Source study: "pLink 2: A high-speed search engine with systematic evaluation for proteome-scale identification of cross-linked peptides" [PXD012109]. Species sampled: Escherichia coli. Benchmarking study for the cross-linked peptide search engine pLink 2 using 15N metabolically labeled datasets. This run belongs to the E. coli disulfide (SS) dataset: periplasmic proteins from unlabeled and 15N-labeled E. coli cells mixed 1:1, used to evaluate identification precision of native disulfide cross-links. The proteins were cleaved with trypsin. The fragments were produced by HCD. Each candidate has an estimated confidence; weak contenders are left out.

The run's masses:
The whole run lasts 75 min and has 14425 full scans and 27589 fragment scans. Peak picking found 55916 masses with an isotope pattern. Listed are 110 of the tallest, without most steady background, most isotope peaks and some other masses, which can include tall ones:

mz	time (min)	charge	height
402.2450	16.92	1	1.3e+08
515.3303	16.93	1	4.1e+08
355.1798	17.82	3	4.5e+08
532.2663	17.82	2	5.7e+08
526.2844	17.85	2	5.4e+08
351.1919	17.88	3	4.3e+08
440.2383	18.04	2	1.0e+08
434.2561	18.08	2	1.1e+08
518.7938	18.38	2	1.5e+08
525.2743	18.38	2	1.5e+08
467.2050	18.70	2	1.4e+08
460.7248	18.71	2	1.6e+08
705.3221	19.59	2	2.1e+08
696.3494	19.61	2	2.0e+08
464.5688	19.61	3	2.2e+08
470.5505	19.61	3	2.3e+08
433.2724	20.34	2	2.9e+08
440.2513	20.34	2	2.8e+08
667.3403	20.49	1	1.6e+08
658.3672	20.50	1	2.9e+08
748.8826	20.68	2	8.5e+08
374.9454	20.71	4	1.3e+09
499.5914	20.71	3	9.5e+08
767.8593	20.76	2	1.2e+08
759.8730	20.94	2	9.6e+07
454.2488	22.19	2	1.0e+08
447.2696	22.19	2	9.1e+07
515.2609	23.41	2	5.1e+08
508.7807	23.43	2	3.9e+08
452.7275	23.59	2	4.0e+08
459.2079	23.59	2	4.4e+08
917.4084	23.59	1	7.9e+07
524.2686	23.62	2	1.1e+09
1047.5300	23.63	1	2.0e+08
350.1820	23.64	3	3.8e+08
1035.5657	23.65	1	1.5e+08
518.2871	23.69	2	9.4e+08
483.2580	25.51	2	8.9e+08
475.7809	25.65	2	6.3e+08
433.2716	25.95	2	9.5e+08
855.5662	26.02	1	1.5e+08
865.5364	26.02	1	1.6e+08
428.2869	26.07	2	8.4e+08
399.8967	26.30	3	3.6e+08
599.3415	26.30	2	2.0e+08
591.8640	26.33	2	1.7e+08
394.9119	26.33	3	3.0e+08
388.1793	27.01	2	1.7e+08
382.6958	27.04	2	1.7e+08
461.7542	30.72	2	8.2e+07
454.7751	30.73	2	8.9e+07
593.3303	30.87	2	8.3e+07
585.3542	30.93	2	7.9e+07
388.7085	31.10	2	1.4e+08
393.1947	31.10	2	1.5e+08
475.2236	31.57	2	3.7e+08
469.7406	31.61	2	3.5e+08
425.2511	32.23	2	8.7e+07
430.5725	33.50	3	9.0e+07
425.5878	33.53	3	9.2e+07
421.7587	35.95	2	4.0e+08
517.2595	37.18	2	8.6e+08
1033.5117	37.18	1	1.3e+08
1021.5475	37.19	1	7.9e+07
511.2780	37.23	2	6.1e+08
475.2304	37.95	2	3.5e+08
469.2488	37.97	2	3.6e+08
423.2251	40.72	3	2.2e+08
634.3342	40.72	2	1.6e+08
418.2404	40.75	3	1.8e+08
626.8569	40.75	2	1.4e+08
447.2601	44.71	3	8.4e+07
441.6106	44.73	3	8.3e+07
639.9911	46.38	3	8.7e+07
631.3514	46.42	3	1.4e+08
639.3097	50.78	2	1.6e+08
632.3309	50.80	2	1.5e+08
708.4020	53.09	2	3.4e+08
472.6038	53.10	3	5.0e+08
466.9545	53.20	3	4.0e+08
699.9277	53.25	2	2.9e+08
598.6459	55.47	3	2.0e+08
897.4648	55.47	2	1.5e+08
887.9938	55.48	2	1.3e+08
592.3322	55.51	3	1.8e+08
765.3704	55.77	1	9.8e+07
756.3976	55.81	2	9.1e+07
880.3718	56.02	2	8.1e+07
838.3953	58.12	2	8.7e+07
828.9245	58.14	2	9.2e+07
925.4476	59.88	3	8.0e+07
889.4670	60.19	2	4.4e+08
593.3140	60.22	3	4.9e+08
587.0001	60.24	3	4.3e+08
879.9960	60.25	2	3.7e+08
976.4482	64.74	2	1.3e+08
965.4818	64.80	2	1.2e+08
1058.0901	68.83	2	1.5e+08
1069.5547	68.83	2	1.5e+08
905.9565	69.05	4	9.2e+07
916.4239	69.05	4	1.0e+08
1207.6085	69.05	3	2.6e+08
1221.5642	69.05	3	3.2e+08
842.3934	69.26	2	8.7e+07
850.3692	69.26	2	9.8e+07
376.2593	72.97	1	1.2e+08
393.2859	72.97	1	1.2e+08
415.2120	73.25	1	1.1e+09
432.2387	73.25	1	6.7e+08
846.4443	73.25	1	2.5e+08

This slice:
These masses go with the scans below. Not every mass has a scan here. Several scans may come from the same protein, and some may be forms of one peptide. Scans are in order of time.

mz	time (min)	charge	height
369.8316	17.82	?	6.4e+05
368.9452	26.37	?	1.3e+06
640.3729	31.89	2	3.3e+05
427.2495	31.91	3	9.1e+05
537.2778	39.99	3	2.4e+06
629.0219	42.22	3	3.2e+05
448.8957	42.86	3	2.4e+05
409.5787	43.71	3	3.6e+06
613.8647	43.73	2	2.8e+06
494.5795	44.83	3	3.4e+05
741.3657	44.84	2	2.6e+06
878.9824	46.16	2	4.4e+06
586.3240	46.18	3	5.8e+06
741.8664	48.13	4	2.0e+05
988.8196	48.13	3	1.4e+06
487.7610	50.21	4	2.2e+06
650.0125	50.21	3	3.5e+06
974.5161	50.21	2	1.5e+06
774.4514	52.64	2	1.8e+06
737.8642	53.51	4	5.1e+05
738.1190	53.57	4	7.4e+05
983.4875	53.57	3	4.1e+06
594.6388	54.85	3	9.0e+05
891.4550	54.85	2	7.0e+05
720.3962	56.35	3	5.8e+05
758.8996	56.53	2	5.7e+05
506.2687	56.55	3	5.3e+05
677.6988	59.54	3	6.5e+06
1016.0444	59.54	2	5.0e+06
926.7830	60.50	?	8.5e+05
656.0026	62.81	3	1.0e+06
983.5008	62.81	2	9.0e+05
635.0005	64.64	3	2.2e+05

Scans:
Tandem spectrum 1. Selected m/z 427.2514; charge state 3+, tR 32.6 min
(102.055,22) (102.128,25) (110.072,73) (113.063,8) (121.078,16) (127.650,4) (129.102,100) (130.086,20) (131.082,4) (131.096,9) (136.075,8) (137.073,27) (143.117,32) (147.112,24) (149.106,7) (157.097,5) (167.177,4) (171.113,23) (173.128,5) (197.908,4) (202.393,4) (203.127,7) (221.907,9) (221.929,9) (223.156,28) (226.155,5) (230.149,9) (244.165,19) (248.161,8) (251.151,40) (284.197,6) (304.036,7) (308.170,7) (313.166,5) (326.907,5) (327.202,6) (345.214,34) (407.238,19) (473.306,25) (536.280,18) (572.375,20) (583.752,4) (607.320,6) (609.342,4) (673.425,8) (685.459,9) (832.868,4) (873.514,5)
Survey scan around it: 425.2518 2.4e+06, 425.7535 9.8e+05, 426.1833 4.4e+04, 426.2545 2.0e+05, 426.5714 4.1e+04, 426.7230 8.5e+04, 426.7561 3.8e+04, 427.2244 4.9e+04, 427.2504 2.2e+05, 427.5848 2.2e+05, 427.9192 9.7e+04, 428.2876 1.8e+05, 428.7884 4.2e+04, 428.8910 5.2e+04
Matches:
- HLGVEASLKPTK	99%
From: L-cystine-binding protein TcyJ (tcyJ, P0AEM9)
Peak assignments:
m/z 102.055: imm. E
m/z 110.072: imm. H
m/z 129.102: y(1)-H2O
m/z 130.086: y(1)-NH3
m/z 143.117: internal-LG-CO
m/z 147.112: y(1)
m/z 157.097: internal-GV
m/z 171.113: internal-LG
m/z 223.156: a(2)
m/z 226.155: internal-KP
m/z 230.149: y(2)-H2O
m/z 248.161: y(2)
m/z 251.151: b(2)
m/z 308.170: b(3)
m/z 327.202: y(3)-H2O
m/z 345.214: y(3)
m/z 407.238: b(4)
m/z 473.306: y(4)
m/z 536.280: b(5)
m/z 607.320: b(6)
m/z 673.425: y(6)
m/z 873.514: y(8)

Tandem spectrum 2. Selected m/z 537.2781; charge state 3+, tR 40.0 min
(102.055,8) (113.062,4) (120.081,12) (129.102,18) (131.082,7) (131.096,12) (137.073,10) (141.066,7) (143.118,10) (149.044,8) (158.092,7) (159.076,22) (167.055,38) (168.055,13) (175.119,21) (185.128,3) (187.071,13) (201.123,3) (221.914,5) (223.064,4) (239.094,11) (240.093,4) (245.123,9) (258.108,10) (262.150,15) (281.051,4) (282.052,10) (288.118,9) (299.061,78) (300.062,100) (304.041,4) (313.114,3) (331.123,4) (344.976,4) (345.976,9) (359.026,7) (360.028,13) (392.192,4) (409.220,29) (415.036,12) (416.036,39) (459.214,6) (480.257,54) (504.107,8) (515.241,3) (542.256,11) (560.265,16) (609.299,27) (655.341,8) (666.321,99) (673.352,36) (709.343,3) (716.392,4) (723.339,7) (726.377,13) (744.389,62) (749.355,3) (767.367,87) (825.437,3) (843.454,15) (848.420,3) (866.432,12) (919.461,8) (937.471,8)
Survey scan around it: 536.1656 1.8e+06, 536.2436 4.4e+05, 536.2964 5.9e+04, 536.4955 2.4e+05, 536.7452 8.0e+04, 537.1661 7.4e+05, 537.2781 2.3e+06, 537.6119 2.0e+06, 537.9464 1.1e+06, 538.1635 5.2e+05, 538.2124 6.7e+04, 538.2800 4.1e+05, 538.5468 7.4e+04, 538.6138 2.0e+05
Matches:
- KTNDTLAVTGEAFSR	99%
From: L-cystine-binding protein TcyJ (tcyJ, P0AEM9)
Peak assignments:
m/z 102.055: imm. E
m/z 120.081: imm. F
m/z 131.082: internal-TG-CO
m/z 141.066: internal-TG-H2O
m/z 158.092: y(1)-NH3
m/z 159.076: internal-TG
m/z 175.119: y(1)
m/z 185.128: internal-LA
m/z 187.071: internal-GE
m/z 201.123: internal-VT
m/z 245.123: y(2)-NH3
m/z 258.108: internal-GEA
m/z 262.150: y(2)
m/z 288.118: internal-TGE
m/z 313.114: internal-TND-H2O
m/z 331.123: internal-TND
m/z 392.192: y(3)-NH3
m/z 409.220: y(3)
m/z 459.214: b(4)
m/z 480.257: y(4)
m/z 542.256: b(5)-H2O
m/z 560.265: b(5)
m/z 609.299: y(5)
m/z 655.341: b(6)-H2O
m/z 666.321: y(6)
m/z 673.352: b(6)
m/z 709.343: b(14)-H2O²⁺
m/z 716.392: a(7)
m/z 726.377: b(7)-H2O
m/z 744.389: b(7)
m/z 749.355: y(7)-H2O
m/z 767.367: y(7)
m/z 825.437: b(8)-H2O
m/z 843.454: b(8)
m/z 848.420: y(8)-H2O
m/z 866.432: y(8)
m/z 919.461: y(9)-H2O
m/z 937.471: y(9)

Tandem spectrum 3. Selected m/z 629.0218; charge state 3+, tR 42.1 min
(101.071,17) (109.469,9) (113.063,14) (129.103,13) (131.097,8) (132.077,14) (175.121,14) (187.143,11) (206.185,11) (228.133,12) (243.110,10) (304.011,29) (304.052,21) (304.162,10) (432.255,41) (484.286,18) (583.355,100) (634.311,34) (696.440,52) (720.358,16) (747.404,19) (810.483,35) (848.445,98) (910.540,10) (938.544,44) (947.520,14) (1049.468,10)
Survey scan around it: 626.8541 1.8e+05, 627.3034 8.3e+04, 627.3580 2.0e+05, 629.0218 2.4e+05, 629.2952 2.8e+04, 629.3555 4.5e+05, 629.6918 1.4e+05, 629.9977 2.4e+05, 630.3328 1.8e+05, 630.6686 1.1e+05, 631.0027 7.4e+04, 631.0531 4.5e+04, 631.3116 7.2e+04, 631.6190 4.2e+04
Matches:
- RIDVVINQVTISDERK	99%
From: L-cystine-binding protein TcyJ (tcyJ, P0AEM9)
Peak assignments:
m/z 101.071: imm. Q
m/z 129.103: y(1)-H2O
m/z 228.133: internal-IN
m/z 243.110: internal-NQ
m/z 432.255: y(3)
m/z 484.286: b(4)
m/z 583.355: b(5)
m/z 634.311: y(5)
m/z 696.440: b(6)
m/z 747.404: y(6)
m/z 810.483: b(7)
m/z 848.445: y(7)
m/z 910.540: a(8)
m/z 938.544: b(8)
m/z 947.520: y(8)

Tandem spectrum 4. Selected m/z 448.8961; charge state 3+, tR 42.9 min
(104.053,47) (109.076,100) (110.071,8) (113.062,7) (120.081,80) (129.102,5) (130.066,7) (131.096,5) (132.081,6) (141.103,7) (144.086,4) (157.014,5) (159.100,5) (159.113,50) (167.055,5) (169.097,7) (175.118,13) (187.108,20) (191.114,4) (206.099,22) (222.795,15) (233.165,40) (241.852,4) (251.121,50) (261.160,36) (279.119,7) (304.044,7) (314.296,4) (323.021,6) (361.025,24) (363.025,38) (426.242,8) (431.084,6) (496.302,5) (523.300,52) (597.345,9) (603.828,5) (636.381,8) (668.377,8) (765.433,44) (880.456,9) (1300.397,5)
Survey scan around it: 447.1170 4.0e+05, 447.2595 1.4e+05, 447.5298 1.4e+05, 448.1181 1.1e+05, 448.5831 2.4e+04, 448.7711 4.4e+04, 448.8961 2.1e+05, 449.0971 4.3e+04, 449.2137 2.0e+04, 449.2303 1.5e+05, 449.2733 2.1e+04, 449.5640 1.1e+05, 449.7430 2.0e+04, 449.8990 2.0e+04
Matches:
- MFSVDPATHLAR	99%
From: Glucans biosynthesis protein D (mdoD, Q8X9V1)
Peak assignments:
m/z 104.053: imm. M
m/z 110.071: imm. H
m/z 120.081: imm. F
m/z 175.118: y(1)
m/z 251.121: a(2)
m/z 279.119: b(2)
m/z 496.302: y(4)
m/z 597.345: y(5)
m/z 668.377: y(6)
m/z 765.433: y(7)
m/z 880.456: y(8)

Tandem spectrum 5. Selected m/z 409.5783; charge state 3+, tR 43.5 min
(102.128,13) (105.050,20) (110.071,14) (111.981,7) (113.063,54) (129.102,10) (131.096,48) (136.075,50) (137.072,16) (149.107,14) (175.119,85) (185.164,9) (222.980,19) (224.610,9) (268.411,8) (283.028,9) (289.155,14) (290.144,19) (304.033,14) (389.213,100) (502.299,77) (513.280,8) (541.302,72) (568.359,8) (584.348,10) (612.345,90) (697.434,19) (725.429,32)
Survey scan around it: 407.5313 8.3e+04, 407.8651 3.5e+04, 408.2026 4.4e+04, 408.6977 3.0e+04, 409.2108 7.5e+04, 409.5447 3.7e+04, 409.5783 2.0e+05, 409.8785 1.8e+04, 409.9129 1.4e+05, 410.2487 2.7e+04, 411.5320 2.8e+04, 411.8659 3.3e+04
Matches:
- VGRIDAILVDR	99%
From: L-cystine-binding protein TcyJ (tcyJ, P0AEM9)
Peak assignments:
m/z 129.102: a(2)
m/z 175.119: y(1)
m/z 290.144: y(2)
m/z 389.213: y(3)
m/z 502.299: y(4)
m/z 541.302: b(5)
m/z 584.348: a(6)
m/z 612.345: b(6)
m/z 697.434: a(7)
m/z 725.429: b(7)

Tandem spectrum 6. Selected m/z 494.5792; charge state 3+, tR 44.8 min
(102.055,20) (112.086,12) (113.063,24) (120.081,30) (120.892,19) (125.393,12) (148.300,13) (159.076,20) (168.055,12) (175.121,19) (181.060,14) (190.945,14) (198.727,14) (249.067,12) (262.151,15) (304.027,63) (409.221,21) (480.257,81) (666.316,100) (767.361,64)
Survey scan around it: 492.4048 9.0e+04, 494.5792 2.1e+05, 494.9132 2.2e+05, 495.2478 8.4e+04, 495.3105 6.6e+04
Against scan 2, the neutral mass is about 128.10 Da lighter. Shared peaks include that scan's y(1), y(2), y(3), y(4), y(6) and y(7).
Matches:
- TNDTLAVTGEAFSR	90%
From: L-cystine-binding protein TcyJ (tcyJ, P0AEM9)
Peak assignments:
m/z 102.055: imm. E
m/z 112.086: imm. R-NH3
m/z 120.081: imm. F
m/z 159.076: internal-TG
m/z 175.121: y(1)
m/z 262.151: y(2)
m/z 409.221: y(3)
m/z 480.257: y(4)
m/z 666.316: y(6)
m/z 767.361: y(7)

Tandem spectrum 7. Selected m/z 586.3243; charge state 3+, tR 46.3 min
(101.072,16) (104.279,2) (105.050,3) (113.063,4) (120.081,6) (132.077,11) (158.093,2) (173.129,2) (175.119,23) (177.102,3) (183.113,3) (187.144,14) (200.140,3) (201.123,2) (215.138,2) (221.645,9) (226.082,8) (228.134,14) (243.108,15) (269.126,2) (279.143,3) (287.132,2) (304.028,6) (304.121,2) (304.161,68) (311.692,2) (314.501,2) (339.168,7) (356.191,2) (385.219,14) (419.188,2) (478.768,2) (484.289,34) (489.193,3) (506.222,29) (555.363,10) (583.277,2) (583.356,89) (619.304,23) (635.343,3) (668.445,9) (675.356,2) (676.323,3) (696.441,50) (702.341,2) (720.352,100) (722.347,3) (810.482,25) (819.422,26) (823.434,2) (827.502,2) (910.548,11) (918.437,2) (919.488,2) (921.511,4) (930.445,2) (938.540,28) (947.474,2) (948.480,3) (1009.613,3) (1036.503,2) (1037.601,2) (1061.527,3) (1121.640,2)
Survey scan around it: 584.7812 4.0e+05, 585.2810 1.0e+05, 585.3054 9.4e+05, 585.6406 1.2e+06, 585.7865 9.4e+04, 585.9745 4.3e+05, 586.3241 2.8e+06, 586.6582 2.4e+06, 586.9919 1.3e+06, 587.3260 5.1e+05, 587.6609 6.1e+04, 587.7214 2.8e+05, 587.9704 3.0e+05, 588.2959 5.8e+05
Relative to scan 3, this peptide measures about 128.09 Da lighter. Shared peaks include that scan's b(4), b(5), b(6), b(7) and b(8). Moved by the same mass: that scan's y(3) to 304.161 (y(2) here), y(5) to 506.222 (y(4) here), y(6) to 619.304 (y(5) here), y(7) to 720.352 (y(6) here), y(8) to 819.422 (y(7) here).
Matches:
- RIDVVINQVTISDER	99%
From: L-cystine-binding protein TcyJ (tcyJ, P0AEM9)
Peak assignments:
m/z 101.072: imm. Q
m/z 158.093: y(1)-NH3
m/z 173.129: internal-VT-CO
m/z 175.119: y(1)
m/z 183.113: internal-VT-H2O
m/z 187.144: internal-TI-CO
m/z 200.140: internal-IN-CO
m/z 201.123: internal-VT
m/z 215.138: internal-TI
m/z 228.134: internal-IN
m/z 243.108: internal-NQ
m/z 287.132: y(2)-NH3
m/z 304.161: y(2)
m/z 356.191: internal-INQ
m/z 385.219: b(3)
m/z 419.188: y(3)
m/z 484.289: b(4)
m/z 489.193: y(4)-NH3
m/z 506.222: y(4)
m/z 555.363: a(5)
m/z 583.356: b(5)
m/z 619.304: y(5)
m/z 668.445: a(6)
m/z 696.441: b(6)
m/z 702.341: y(6)-H2O
m/z 720.352: y(6)
m/z 810.482: b(7)
m/z 819.422: y(7)
m/z 910.548: a(8)
m/z 921.511: b(8)-NH3
m/z 930.445: y(8)-NH3
m/z 938.540: b(8)
m/z 947.474: y(8)
m/z 948.480: y(8) isotope
m/z 1009.613: a(9)
m/z 1037.601: b(9)
m/z 1061.527: y(9)
m/z 1121.640: b(10)-NH3

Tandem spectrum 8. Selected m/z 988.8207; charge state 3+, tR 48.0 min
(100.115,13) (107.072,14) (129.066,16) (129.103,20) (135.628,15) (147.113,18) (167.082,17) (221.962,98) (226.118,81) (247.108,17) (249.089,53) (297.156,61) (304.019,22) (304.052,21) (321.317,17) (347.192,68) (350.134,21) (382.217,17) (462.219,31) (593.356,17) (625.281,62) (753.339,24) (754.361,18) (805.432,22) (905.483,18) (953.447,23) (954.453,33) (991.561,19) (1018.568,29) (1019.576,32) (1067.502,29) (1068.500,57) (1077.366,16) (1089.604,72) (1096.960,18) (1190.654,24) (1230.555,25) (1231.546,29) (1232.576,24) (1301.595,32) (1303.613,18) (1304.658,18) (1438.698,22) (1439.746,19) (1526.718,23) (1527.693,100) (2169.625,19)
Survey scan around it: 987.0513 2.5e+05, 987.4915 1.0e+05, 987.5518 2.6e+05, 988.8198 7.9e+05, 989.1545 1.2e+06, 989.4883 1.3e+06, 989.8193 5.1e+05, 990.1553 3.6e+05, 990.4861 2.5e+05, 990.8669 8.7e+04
Matches:
- GAPRPLPDTLATM[+15.9949]TPQAYNSIQYDAEK	99%
From: Glucans biosynthesis protein D (mdoD, Q8X9V1)
Peak assignments:
m/z 129.066: b(2)
m/z 129.103: y(1)-H2O
m/z 147.113: y(1)
m/z 226.118: b(3)
m/z 249.089: internal-TM[+15.9949]
m/z 297.156: internal-PQA
m/z 347.192: y(3)
m/z 350.134: internal-YDA
m/z 382.217: b(4)
m/z 462.219: y(4)
m/z 625.281: y(5)
m/z 753.339: y(6)
m/z 905.483: b(9)
m/z 953.447: y(8)
m/z 1018.568: b(10)
m/z 1019.576: b(10) isotope
m/z 1067.502: y(9)
m/z 1089.604: b(11)
m/z 1190.654: b(12)
m/z 1230.555: y(10)
m/z 1301.595: y(11)
m/z 1526.718: y(13)

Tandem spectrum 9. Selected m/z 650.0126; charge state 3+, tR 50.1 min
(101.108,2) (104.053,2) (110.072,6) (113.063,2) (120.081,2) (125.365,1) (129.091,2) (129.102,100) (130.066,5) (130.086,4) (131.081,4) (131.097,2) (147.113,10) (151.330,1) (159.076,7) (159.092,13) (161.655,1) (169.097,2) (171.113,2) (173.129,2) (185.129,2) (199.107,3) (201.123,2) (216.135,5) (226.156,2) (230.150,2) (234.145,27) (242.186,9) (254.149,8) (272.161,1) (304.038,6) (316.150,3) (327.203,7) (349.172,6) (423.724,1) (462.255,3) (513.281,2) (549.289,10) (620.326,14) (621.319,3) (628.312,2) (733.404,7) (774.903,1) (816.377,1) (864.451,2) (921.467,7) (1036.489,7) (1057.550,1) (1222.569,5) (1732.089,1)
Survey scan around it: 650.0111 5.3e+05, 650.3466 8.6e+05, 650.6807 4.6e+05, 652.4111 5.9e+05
Matches:
- ASLKPTKWDGMLASLDSK	99%
From: L-cystine-binding protein TcyJ (tcyJ, P0AEM9)
Peak assignments:
m/z 101.108: imm. K
m/z 104.053: imm. M
m/z 129.102: y(1)-H2O
m/z 130.086: y(1)-NH3
m/z 131.081: a(2)
m/z 147.113: y(1)
m/z 159.076: b(2)
m/z 159.092: imm. W
m/z 171.113: internal-PT-CO
m/z 173.129: internal-SL-CO
m/z 185.129: internal-LA
m/z 199.107: internal-PT
m/z 201.123: internal-SL
m/z 216.135: y(2)-H2O
m/z 226.156: internal-KP
m/z 230.150: internal-TK
m/z 234.145: y(2)
m/z 242.186: internal-LK
m/z 254.149: b(3)-H2O
m/z 272.161: b(3)
m/z 316.150: internal-SLD
m/z 327.203: internal-KPT
m/z 349.172: y(3)
m/z 423.724: y(8)-H2O²⁺
m/z 462.255: y(4)
m/z 513.281: internal-PTKW
m/z 549.289: y(5)
m/z 620.326: y(6)
m/z 628.312: internal-PTKWD
m/z 733.404: y(7)
m/z 864.451: y(8)
m/z 921.467: y(9)
m/z 1036.489: y(10)
m/z 1222.569: y(11)

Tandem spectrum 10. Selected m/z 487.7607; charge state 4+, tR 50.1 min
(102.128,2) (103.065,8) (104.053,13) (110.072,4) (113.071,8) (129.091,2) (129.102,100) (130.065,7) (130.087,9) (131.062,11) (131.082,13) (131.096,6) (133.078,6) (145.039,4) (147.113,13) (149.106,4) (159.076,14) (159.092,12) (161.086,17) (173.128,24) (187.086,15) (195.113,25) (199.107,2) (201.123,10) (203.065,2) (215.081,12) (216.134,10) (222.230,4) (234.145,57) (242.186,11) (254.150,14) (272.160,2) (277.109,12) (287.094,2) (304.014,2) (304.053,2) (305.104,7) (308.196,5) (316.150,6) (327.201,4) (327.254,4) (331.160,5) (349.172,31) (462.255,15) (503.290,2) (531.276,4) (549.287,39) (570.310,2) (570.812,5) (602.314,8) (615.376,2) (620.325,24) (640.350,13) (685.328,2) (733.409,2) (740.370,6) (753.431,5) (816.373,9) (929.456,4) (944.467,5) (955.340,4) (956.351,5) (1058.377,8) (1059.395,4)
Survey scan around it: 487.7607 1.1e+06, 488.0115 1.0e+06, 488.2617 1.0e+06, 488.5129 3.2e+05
The same neutral mass as scan 9, at another charge and at about the same time. Recurring here: scan 9's b(3), y(1), y(2), y(3), y(4), y(5), y(6) and y(7).
Matches:
- ASLKPTKWDGMLASLDSK	99%
From: L-cystine-binding protein TcyJ (tcyJ, P0AEM9)
Peak assignments:
m/z 104.053: imm. M
m/z 129.102: y(1)-H2O
m/z 130.087: y(1)-NH3
m/z 131.082: a(2)
m/z 147.113: y(1)
m/z 159.076: b(2)
m/z 159.092: imm. W
m/z 173.128: internal-SL-CO
m/z 199.107: internal-PT
m/z 201.123: internal-SL
m/z 203.065: internal-DS
m/z 216.134: y(2)-H2O
m/z 234.145: y(2)
m/z 242.186: internal-LK
m/z 254.150: b(3)-H2O
m/z 272.160: b(3)
m/z 316.150: internal-SLD
m/z 327.201: internal-KPT
m/z 331.160: y(3)-H2O
m/z 349.172: y(3)
m/z 462.255: y(4)
m/z 531.276: y(5)-H2O
m/z 549.287: y(5)
m/z 602.314: y(6)-H2O
m/z 620.325: y(6)
m/z 685.328: internal-PTKWDG
m/z 733.409: y(7)

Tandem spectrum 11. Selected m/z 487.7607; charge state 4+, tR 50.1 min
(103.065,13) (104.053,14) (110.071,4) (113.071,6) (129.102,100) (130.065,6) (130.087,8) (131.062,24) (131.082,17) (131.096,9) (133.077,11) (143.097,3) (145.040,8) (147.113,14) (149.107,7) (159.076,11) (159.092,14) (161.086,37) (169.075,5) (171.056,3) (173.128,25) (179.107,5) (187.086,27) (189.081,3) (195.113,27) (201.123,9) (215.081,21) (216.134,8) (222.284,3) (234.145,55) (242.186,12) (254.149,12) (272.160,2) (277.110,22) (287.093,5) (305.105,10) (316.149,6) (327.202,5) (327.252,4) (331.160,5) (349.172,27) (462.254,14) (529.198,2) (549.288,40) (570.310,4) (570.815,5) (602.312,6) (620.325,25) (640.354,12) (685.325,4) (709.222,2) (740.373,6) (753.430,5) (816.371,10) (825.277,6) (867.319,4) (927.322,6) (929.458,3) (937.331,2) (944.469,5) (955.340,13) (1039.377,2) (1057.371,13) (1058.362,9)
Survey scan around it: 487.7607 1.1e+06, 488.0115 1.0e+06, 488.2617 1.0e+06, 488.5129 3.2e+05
Same precursor as scan 10 and at about the same time. Recurring here: that scan's b(2), b(3), y(1), y(2), y(3), y(4), y(5) and y(6).
Matches:
- ASLKPTKWDGMLASLDSK	90%
From: L-cystine-binding protein TcyJ (tcyJ, P0AEM9)
Peak assignments:
m/z 104.053: imm. M
m/z 129.102: y(1)-H2O
m/z 130.087: y(1)-NH3
m/z 131.082: a(2)
m/z 147.113: y(1)
m/z 159.076: b(2)
m/z 159.092: imm. W
m/z 216.134: y(2)-H2O
m/z 234.145: y(2)
m/z 254.149: b(3)-H2O
m/z 272.160: b(3)
m/z 316.149: internal-SLD
m/z 327.202: internal-KPT
m/z 331.160: y(3)-H2O
m/z 349.172: y(3)
m/z 462.254: y(4)
m/z 549.288: y(5)
m/z 602.312: y(6)-H2O
m/z 620.325: y(6)

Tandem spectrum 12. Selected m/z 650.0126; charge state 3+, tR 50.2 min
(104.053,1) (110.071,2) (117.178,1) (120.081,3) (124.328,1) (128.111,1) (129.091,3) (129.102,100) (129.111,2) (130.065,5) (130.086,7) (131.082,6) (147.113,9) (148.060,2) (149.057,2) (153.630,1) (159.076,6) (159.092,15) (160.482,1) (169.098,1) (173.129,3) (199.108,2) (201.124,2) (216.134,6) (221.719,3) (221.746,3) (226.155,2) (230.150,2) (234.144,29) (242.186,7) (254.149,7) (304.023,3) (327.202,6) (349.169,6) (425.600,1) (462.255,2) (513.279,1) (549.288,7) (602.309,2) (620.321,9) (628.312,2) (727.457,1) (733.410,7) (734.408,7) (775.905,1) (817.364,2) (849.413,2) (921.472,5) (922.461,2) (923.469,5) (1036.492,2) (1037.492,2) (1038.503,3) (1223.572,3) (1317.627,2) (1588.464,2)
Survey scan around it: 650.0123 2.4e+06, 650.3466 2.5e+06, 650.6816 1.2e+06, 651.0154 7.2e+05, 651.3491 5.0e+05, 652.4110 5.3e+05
The same precursor as scan 9 and at about the same time. The peaks in common include scan 9's y(2), y(3), y(4), y(5), y(6), y(7), y(9) and y(10).
Matches:
- ASLKPTKWDGMLASLDSK	99%
From: L-cystine-binding protein TcyJ (tcyJ, P0AEM9)
Peak assignments:
m/z 104.053: imm. M
m/z 129.102: y(1)-H2O
m/z 130.086: y(1)-NH3
m/z 131.082: a(2)
m/z 147.113: y(1)
m/z 159.076: b(2)
m/z 159.092: imm. W
m/z 216.134: y(2)-H2O
m/z 234.144: y(2)
m/z 254.149: b(3)-H2O
m/z 327.202: internal-KPT
m/z 349.169: y(3)
m/z 462.255: y(4)
m/z 513.279: internal-PTKW
m/z 549.288: y(5)
m/z 602.309: y(6)-H2O
m/z 620.321: y(6)
m/z 628.312: internal-PTKWD
m/z 733.410: y(7)
m/z 921.472: y(9)
m/z 1036.492: y(10)

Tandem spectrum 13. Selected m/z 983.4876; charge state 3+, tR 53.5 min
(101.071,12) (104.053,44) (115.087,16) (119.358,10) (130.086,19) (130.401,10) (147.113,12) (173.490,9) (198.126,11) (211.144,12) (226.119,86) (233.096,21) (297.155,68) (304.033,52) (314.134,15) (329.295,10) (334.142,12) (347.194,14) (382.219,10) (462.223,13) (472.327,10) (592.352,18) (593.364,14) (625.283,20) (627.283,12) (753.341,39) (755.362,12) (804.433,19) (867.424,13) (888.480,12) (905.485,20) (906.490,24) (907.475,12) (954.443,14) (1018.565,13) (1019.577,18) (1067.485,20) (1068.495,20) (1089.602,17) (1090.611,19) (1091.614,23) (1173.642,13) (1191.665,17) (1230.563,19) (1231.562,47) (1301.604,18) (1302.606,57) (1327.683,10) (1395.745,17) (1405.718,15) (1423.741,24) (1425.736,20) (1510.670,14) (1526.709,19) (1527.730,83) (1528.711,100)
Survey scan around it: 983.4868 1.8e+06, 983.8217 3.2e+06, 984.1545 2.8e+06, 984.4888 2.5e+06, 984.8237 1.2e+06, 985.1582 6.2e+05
Compared with scan 8, this peptide measures about 16.00 Da lighter. Shared peaks include that scan's y(3), y(4), y(5), y(6), y(9), y(10), y(11) and y(13).
Matches:
- GAPRPLPDTLATMTPQAYNSIQYDAEK	99%
From: Glucans biosynthesis protein D (mdoD, Q8X9V1)
Peak assignments:
m/z 101.071: a(2)
m/z 104.053: imm. M
m/z 130.086: y(1)-NH3
m/z 147.113: y(1)
m/z 198.126: a(3)
m/z 226.119: b(3)
m/z 297.155: internal-PQA
m/z 314.134: internal-PDT
m/z 334.142: internal-TMT
m/z 347.194: y(3)
m/z 382.219: b(4)
m/z 462.223: y(4)
m/z 592.352: b(6)
m/z 625.283: y(5)
m/z 753.341: y(6)
m/z 804.433: b(8)
m/z 905.485: b(9)
m/z 1018.565: b(10)
m/z 1067.485: y(9)
m/z 1068.495: y(9) isotope
m/z 1089.602: b(11)
m/z 1090.611: b(11) isotope
m/z 1091.614: b(11) 2nd isotope
m/z 1173.642: b(12)-NH3
m/z 1230.563: y(10)
m/z 1301.604: y(11)
m/z 1405.718: b(14)-NH3
m/z 1526.709: y(13)

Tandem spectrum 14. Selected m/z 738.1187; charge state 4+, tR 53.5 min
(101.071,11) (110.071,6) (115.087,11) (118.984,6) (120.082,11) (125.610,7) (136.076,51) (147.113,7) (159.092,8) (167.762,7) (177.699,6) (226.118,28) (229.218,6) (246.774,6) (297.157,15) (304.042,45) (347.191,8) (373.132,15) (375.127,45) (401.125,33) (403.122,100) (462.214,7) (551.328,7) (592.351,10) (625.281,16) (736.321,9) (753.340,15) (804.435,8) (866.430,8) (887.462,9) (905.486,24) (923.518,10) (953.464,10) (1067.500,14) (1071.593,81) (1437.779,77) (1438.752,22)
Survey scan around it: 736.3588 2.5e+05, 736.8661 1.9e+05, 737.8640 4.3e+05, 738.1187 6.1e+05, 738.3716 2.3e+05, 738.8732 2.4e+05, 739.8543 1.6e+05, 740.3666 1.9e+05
Matches:
- GAPRPLPDTLATMTPQAYNSIQYDAEK via the M+1 peak	90%
From: Glucans biosynthesis protein D (mdoD, Q8X9V1)
Peak assignments:
m/z 101.071: a(2)
m/z 136.076: imm. Y
m/z 147.113: y(1)
m/z 226.118: b(3)
m/z 297.157: internal-PQA
m/z 347.191: y(3)
m/z 462.214: y(4)
m/z 592.351: b(6)
m/z 625.281: y(5)
m/z 736.321: y(6)-NH3
m/z 753.340: y(6)
m/z 804.435: b(8)
m/z 866.430: y(7)
m/z 887.462: b(9)-H2O
m/z 905.486: b(9)
m/z 953.464: y(8)
m/z 1067.500: y(9)
m/z 1071.593: b(11)-H2O

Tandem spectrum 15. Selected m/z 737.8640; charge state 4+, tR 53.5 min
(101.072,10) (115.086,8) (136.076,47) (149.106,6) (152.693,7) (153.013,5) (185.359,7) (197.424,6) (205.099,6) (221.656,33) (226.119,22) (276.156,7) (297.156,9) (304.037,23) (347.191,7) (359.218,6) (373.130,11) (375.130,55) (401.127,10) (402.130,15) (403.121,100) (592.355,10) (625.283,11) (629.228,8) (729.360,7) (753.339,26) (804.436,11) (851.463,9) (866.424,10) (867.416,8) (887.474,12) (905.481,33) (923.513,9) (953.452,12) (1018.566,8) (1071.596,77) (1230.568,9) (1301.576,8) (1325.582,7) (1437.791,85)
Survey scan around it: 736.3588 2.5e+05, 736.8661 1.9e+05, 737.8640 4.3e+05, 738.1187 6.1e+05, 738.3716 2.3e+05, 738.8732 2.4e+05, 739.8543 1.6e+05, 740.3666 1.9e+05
The same neutral mass as scan 13, at another charge and at about the same time. Recurring here: that scan's b(6), b(8), b(9), b(10), y(3), y(5), y(6) and y(10).
Matches:
- GAPRPLPDTLATMTPQAYNSIQYDAEK	99%
From: Glucans biosynthesis protein D (mdoD, Q8X9V1)
Peak assignments:
m/z 101.072: a(2)
m/z 136.076: imm. Y
m/z 226.119: b(3)
m/z 276.156: y(2)
m/z 297.156: internal-PQA
m/z 347.191: y(3)
m/z 592.355: b(6)
m/z 625.283: y(5)
m/z 753.339: y(6)
m/z 804.436: b(8)
m/z 866.424: y(7)
m/z 887.474: b(9)-H2O
m/z 905.481: b(9)
m/z 953.452: y(8)
m/z 1018.566: b(10)
m/z 1071.596: b(11)-H2O
m/z 1230.568: y(10)

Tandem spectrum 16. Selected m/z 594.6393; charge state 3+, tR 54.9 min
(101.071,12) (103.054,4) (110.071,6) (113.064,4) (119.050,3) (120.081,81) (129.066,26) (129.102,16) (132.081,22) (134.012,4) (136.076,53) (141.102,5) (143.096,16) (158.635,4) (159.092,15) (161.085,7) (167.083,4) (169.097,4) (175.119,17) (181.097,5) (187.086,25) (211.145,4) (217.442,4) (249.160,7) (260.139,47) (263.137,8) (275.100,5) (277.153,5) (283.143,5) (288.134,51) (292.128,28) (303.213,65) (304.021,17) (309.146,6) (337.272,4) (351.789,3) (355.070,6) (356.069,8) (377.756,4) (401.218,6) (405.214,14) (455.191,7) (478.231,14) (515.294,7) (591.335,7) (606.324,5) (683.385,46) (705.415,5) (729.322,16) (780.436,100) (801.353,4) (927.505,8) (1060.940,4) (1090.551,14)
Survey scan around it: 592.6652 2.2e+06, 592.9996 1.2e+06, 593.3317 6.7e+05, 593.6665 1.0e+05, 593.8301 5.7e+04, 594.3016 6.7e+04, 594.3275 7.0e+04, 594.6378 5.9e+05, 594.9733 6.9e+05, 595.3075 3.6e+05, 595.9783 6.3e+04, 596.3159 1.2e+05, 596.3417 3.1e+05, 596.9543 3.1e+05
Matches:
- TWLYQYFPPAPDKR	99%
From: Glucans biosynthesis protein D (mdoD, Q8X9V1)
Peak assignments:
m/z 101.071: imm. Q
m/z 120.081: imm. F
m/z 136.076: imm. Y
m/z 141.102: internal-PA-CO
m/z 159.092: imm. W
m/z 169.097: internal-PA
m/z 175.119: y(1)
m/z 249.160: internal-LY-CO
m/z 260.139: a(2)
m/z 277.153: internal-LY
m/z 288.134: b(2)
m/z 292.128: internal-YQ
m/z 303.213: y(2)
m/z 401.218: b(3)
m/z 405.214: internal-LYQ
m/z 455.191: internal-YQY
m/z 478.231: internal-PPAPD
m/z 515.294: y(4)
m/z 606.324: internal-PPAPDK
m/z 683.385: y(6)
m/z 780.436: y(7)
m/z 927.505: y(8)

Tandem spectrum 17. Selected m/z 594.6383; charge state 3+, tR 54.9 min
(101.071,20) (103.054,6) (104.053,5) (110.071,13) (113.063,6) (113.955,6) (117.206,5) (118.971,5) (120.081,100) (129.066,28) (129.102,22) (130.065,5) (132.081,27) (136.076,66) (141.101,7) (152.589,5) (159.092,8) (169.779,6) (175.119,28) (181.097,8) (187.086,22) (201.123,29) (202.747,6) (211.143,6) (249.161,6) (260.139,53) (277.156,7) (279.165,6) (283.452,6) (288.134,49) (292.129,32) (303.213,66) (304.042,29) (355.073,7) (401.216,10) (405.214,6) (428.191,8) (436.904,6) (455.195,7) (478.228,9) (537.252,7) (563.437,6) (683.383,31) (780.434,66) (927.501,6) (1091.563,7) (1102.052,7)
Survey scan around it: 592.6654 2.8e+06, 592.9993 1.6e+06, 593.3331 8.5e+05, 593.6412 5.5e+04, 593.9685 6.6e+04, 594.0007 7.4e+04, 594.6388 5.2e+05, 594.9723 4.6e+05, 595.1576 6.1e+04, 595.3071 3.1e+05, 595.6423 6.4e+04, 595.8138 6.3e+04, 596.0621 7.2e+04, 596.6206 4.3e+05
The same precursor as scan 16 and at about the same time. Shared peaks include scan 16's b(2), b(3), y(1), y(2), y(6), y(7) and y(8).
Matches:
- TWLYQYFPPAPDKR	99%
From: Glucans biosynthesis protein D (mdoD, Q8X9V1)
Peak assignments:
m/z 101.071: imm. Q
m/z 120.081: imm. F
m/z 136.076: imm. Y
m/z 159.092: imm. W
m/z 175.119: y(1)
m/z 249.161: internal-LY-CO
m/z 260.139: a(2)
m/z 277.156: internal-LY
m/z 288.134: b(2)
m/z 292.129: internal-YQ
m/z 303.213: y(2)
m/z 401.216: b(3)
m/z 405.214: internal-LYQ
m/z 478.228: internal-PPAPD
m/z 683.383: y(6)
m/z 780.434: y(7)
m/z 927.501: y(8)

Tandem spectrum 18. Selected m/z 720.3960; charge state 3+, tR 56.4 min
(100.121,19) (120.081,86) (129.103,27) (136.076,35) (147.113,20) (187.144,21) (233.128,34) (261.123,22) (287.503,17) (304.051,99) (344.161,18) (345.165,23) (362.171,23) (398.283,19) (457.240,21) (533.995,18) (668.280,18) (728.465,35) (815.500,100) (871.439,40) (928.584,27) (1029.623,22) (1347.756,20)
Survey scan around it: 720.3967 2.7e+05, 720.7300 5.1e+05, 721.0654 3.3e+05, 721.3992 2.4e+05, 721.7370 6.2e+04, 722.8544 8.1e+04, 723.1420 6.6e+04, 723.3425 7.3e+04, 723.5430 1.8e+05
Matches:
- KKYDFSTPYTISGIQALVK	90%
From: L-cystine-binding protein TcyJ (tcyJ, P0AEM9)
Peak assignments:
m/z 120.081: imm. F
m/z 129.103: b(2)²⁺
m/z 136.076: imm. Y
m/z 147.113: y(1)
m/z 233.128: internal-PY-CO
m/z 261.123: internal-PY
m/z 344.161: internal-TPY-H2O
m/z 362.171: internal-TPY
m/z 728.465: y(7)
m/z 815.500: y(8)
m/z 928.584: y(9)
m/z 1029.623: y(10)

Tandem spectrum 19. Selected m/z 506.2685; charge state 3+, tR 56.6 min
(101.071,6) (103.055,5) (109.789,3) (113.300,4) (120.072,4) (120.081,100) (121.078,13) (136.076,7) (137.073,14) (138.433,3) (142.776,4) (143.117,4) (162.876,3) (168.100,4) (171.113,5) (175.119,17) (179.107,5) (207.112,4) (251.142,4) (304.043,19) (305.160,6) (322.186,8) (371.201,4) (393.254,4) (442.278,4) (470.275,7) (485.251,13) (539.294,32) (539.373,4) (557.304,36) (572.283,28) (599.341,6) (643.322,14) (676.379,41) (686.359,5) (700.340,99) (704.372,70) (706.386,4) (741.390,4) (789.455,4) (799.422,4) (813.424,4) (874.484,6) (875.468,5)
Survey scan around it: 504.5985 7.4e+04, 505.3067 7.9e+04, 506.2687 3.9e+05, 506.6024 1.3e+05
Matches:
- RDVVSFLGASYFR	99%
From: Glucans biosynthesis protein D (mdoD, Q8X9V1)
Peak assignments:
m/z 120.081: imm. F
m/z 136.076: imm. Y
m/z 143.117: internal-LG-CO
m/z 171.113: internal-LG
m/z 175.119: y(1)
m/z 305.160: y(2)-NH3
m/z 322.186: y(2)
m/z 371.201: b(3)
m/z 442.278: a(4)
m/z 470.275: b(4)
m/z 485.251: y(3)
m/z 539.294: b(5)-H2O
m/z 557.304: b(5)
m/z 572.283: y(4)
m/z 643.322: y(5)
m/z 676.379: a(6)
m/z 686.359: b(6)-H2O
m/z 700.340: y(6)
m/z 704.372: b(6)
m/z 813.424: y(7)
m/z 874.484: b(8)

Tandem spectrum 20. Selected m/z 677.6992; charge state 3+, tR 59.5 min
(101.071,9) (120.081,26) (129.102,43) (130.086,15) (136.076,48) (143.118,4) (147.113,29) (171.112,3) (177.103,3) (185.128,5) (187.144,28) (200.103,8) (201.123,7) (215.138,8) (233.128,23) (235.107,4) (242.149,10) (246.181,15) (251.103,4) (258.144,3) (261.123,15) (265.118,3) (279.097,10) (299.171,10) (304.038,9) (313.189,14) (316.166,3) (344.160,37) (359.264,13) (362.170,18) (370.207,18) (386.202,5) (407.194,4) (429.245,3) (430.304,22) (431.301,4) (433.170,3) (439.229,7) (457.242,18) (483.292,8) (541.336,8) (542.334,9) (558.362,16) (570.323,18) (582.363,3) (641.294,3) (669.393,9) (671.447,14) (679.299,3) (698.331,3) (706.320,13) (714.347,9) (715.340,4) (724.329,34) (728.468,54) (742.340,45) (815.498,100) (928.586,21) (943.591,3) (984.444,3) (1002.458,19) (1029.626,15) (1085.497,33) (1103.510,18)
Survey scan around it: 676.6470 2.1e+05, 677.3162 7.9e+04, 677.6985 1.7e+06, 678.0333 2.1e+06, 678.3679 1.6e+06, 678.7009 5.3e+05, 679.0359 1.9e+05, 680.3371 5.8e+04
Compared with scan 18, the neutral mass is about 128.09 Da lighter. The peaks in common include scan 18's y(1), y(7), y(8), y(9) and y(10).
Matches:
- KYDFSTPYTISGIQALVK	99%
From: L-cystine-binding protein TcyJ (tcyJ, P0AEM9)
Peak assignments:
m/z 101.071: imm. Q
m/z 120.081: imm. F
m/z 129.102: y(1)-H2O
m/z 130.086: y(1)-NH3
m/z 136.076: imm. Y
m/z 143.118: internal-GI-CO
m/z 147.113: y(1)
m/z 171.112: internal-GI
m/z 185.128: internal-AL
m/z 187.144: internal-TI-CO
m/z 200.103: internal-QA
m/z 201.123: internal-IS
m/z 215.138: internal-TI
m/z 233.128: internal-PY-CO
m/z 235.107: internal-FS
m/z 242.149: internal-IQ
m/z 246.181: y(2)
m/z 251.103: internal-YD-CO
m/z 258.144: internal-ISG
m/z 261.123: internal-PY
m/z 265.118: internal-YT
m/z 279.097: internal-YD
m/z 299.171: internal-GIQ
m/z 313.189: internal-IQA
m/z 344.160: internal-TPY-H2O
m/z 359.264: y(3)
m/z 362.170: internal-TPY
m/z 370.207: internal-GIQA
m/z 386.202: internal-SGIQ
m/z 407.194: b(3)
m/z 430.304: y(4)
m/z 541.336: y(5)-NH3
m/z 558.362: y(5)
m/z 641.294: b(5)
m/z 671.447: y(6)
m/z 714.347: a(6)
m/z 724.329: b(6)-H2O
m/z 728.468: y(7)
m/z 742.340: b(6)
m/z 815.498: y(8)
m/z 928.586: y(9)
m/z 984.444: b(8)-H2O
m/z 1002.458: b(8)
m/z 1029.626: y(10)
m/z 1085.497: b(9)-H2O
m/z 1103.510: b(9)

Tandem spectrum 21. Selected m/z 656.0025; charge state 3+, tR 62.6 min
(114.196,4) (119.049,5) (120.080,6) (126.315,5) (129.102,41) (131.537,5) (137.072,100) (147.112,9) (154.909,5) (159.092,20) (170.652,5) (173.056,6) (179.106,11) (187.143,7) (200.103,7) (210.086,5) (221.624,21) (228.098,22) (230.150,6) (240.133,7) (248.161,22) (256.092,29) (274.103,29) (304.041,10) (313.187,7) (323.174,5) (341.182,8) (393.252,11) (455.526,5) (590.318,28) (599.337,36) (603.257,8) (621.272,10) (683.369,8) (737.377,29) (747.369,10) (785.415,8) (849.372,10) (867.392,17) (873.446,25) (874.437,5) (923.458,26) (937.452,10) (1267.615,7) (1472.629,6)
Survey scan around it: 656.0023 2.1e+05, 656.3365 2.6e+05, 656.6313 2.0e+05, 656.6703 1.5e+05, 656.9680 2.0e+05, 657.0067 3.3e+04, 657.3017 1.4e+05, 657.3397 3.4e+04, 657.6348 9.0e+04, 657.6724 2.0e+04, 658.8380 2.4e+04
Matches:
- DGTLQALSEKWFGADVTK	90%
From: L-cystine-binding protein TcyJ (tcyJ, P0AEM9)
Peak assignments:
m/z 120.080: imm. F
m/z 129.102: y(1)-H2O
m/z 147.112: y(1)
m/z 159.092: imm. W
m/z 173.056: b(2)
m/z 230.150: y(2)-H2O
m/z 248.161: y(2)
m/z 256.092: b(3)-H2O
m/z 274.103: b(3)
m/z 313.187: internal-LQA
m/z 590.318: y(6)
m/z 737.377: y(7)
m/z 923.458: y(8)
m/z 1267.615: y(11)

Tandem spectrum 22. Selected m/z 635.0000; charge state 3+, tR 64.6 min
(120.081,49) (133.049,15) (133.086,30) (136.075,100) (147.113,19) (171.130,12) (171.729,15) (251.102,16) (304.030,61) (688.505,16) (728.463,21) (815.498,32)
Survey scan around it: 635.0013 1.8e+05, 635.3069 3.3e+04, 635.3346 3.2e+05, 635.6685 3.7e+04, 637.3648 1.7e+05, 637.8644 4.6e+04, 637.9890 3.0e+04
Against scan 20, this peptide measures about 128.10 Da lighter. Shared peaks include scan 20's y(1), y(7) and y(8).
Matches:
- YDFSTPYTISGIQALVK	60%
- something unlisted	40%
From: L-cystine-binding protein TcyJ (tcyJ, P0AEM9), if the peptide is right
Peak assignments:
m/z 120.081: imm. F
m/z 136.075: imm. Y
m/z 147.113: y(1)
m/z 251.102: a(2)
m/z 728.463: y(7)
m/z 815.498: y(8)

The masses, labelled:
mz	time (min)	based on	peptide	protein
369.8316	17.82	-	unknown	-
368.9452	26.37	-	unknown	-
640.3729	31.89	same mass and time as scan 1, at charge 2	HLGVEASLKPTK	tcyJ
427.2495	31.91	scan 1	HLGVEASLKPTK	tcyJ
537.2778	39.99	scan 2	KTNDTLAVTGEAFSR	tcyJ
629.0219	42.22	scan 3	RIDVVINQVTISDERK	tcyJ
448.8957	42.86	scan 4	MFSVDPATHLAR	mdoD
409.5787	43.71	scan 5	VGRIDAILVDR	tcyJ
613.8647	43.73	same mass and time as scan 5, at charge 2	VGRIDAILVDR	tcyJ
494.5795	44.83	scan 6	TNDTLAVTGEAFSR	tcyJ
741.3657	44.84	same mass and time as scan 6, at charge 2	TNDTLAVTGEAFSR	tcyJ
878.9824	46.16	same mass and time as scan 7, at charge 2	RIDVVINQVTISDER	tcyJ
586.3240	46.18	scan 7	RIDVVINQVTISDER	tcyJ
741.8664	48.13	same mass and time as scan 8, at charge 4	GAPRPLPDTLATM[+15.9949]TPQAYNSIQYDAEK	mdoD
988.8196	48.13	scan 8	GAPRPLPDTLATM[+15.9949]TPQAYNSIQYDAEK	mdoD
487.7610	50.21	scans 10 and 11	ASLKPTKWDGMLASLDSK	tcyJ
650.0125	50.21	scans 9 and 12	ASLKPTKWDGMLASLDSK	tcyJ
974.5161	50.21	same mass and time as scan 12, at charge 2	ASLKPTKWDGMLASLDSK	tcyJ
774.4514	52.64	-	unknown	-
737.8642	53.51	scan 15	GAPRPLPDTLATMTPQAYNSIQYDAEK	mdoD
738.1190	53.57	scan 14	GAPRPLPDTLATMTPQAYNSIQYDAEK via the M+1 peak	mdoD
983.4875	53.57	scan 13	GAPRPLPDTLATMTPQAYNSIQYDAEK	mdoD
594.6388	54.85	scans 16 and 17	TWLYQYFPPAPDKR	mdoD
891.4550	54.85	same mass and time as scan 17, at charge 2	TWLYQYFPPAPDKR	mdoD
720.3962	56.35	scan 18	KKYDFSTPYTISGIQALVK	tcyJ
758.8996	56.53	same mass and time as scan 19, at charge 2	RDVVSFLGASYFR	mdoD
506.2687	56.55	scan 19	RDVVSFLGASYFR	mdoD
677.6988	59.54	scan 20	KYDFSTPYTISGIQALVK	tcyJ
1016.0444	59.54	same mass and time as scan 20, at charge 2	KYDFSTPYTISGIQALVK	tcyJ
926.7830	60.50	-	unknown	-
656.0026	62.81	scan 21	DGTLQALSEKWFGADVTK	tcyJ
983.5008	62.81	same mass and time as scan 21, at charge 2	DGTLQALSEKWFGADVTK	tcyJ
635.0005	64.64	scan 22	YDFSTPYTISGIQALVK (uncertain)	tcyJ, if the peptide is right

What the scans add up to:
- Scans 1, 2, 3, 5, 6, 7, 9, 10, 11, 12, 18, 20 and 21: 10 peptides of L-cystine-binding protein TcyJ (tcyJ, P0AEM9). These scans cover residues 77-134, 188-198, 207-221 and 249-266 of its 266 residues. Scan 22 may belong here too.
- Scans 4, 8, 13, 14, 15, 16, 17 and 19: 4 peptides of Glucans biosynthesis protein D (mdoD, Q8X9V1). These scans cover residues 64-90, 118-129, 172-184 and 529-542 of its 551 residues.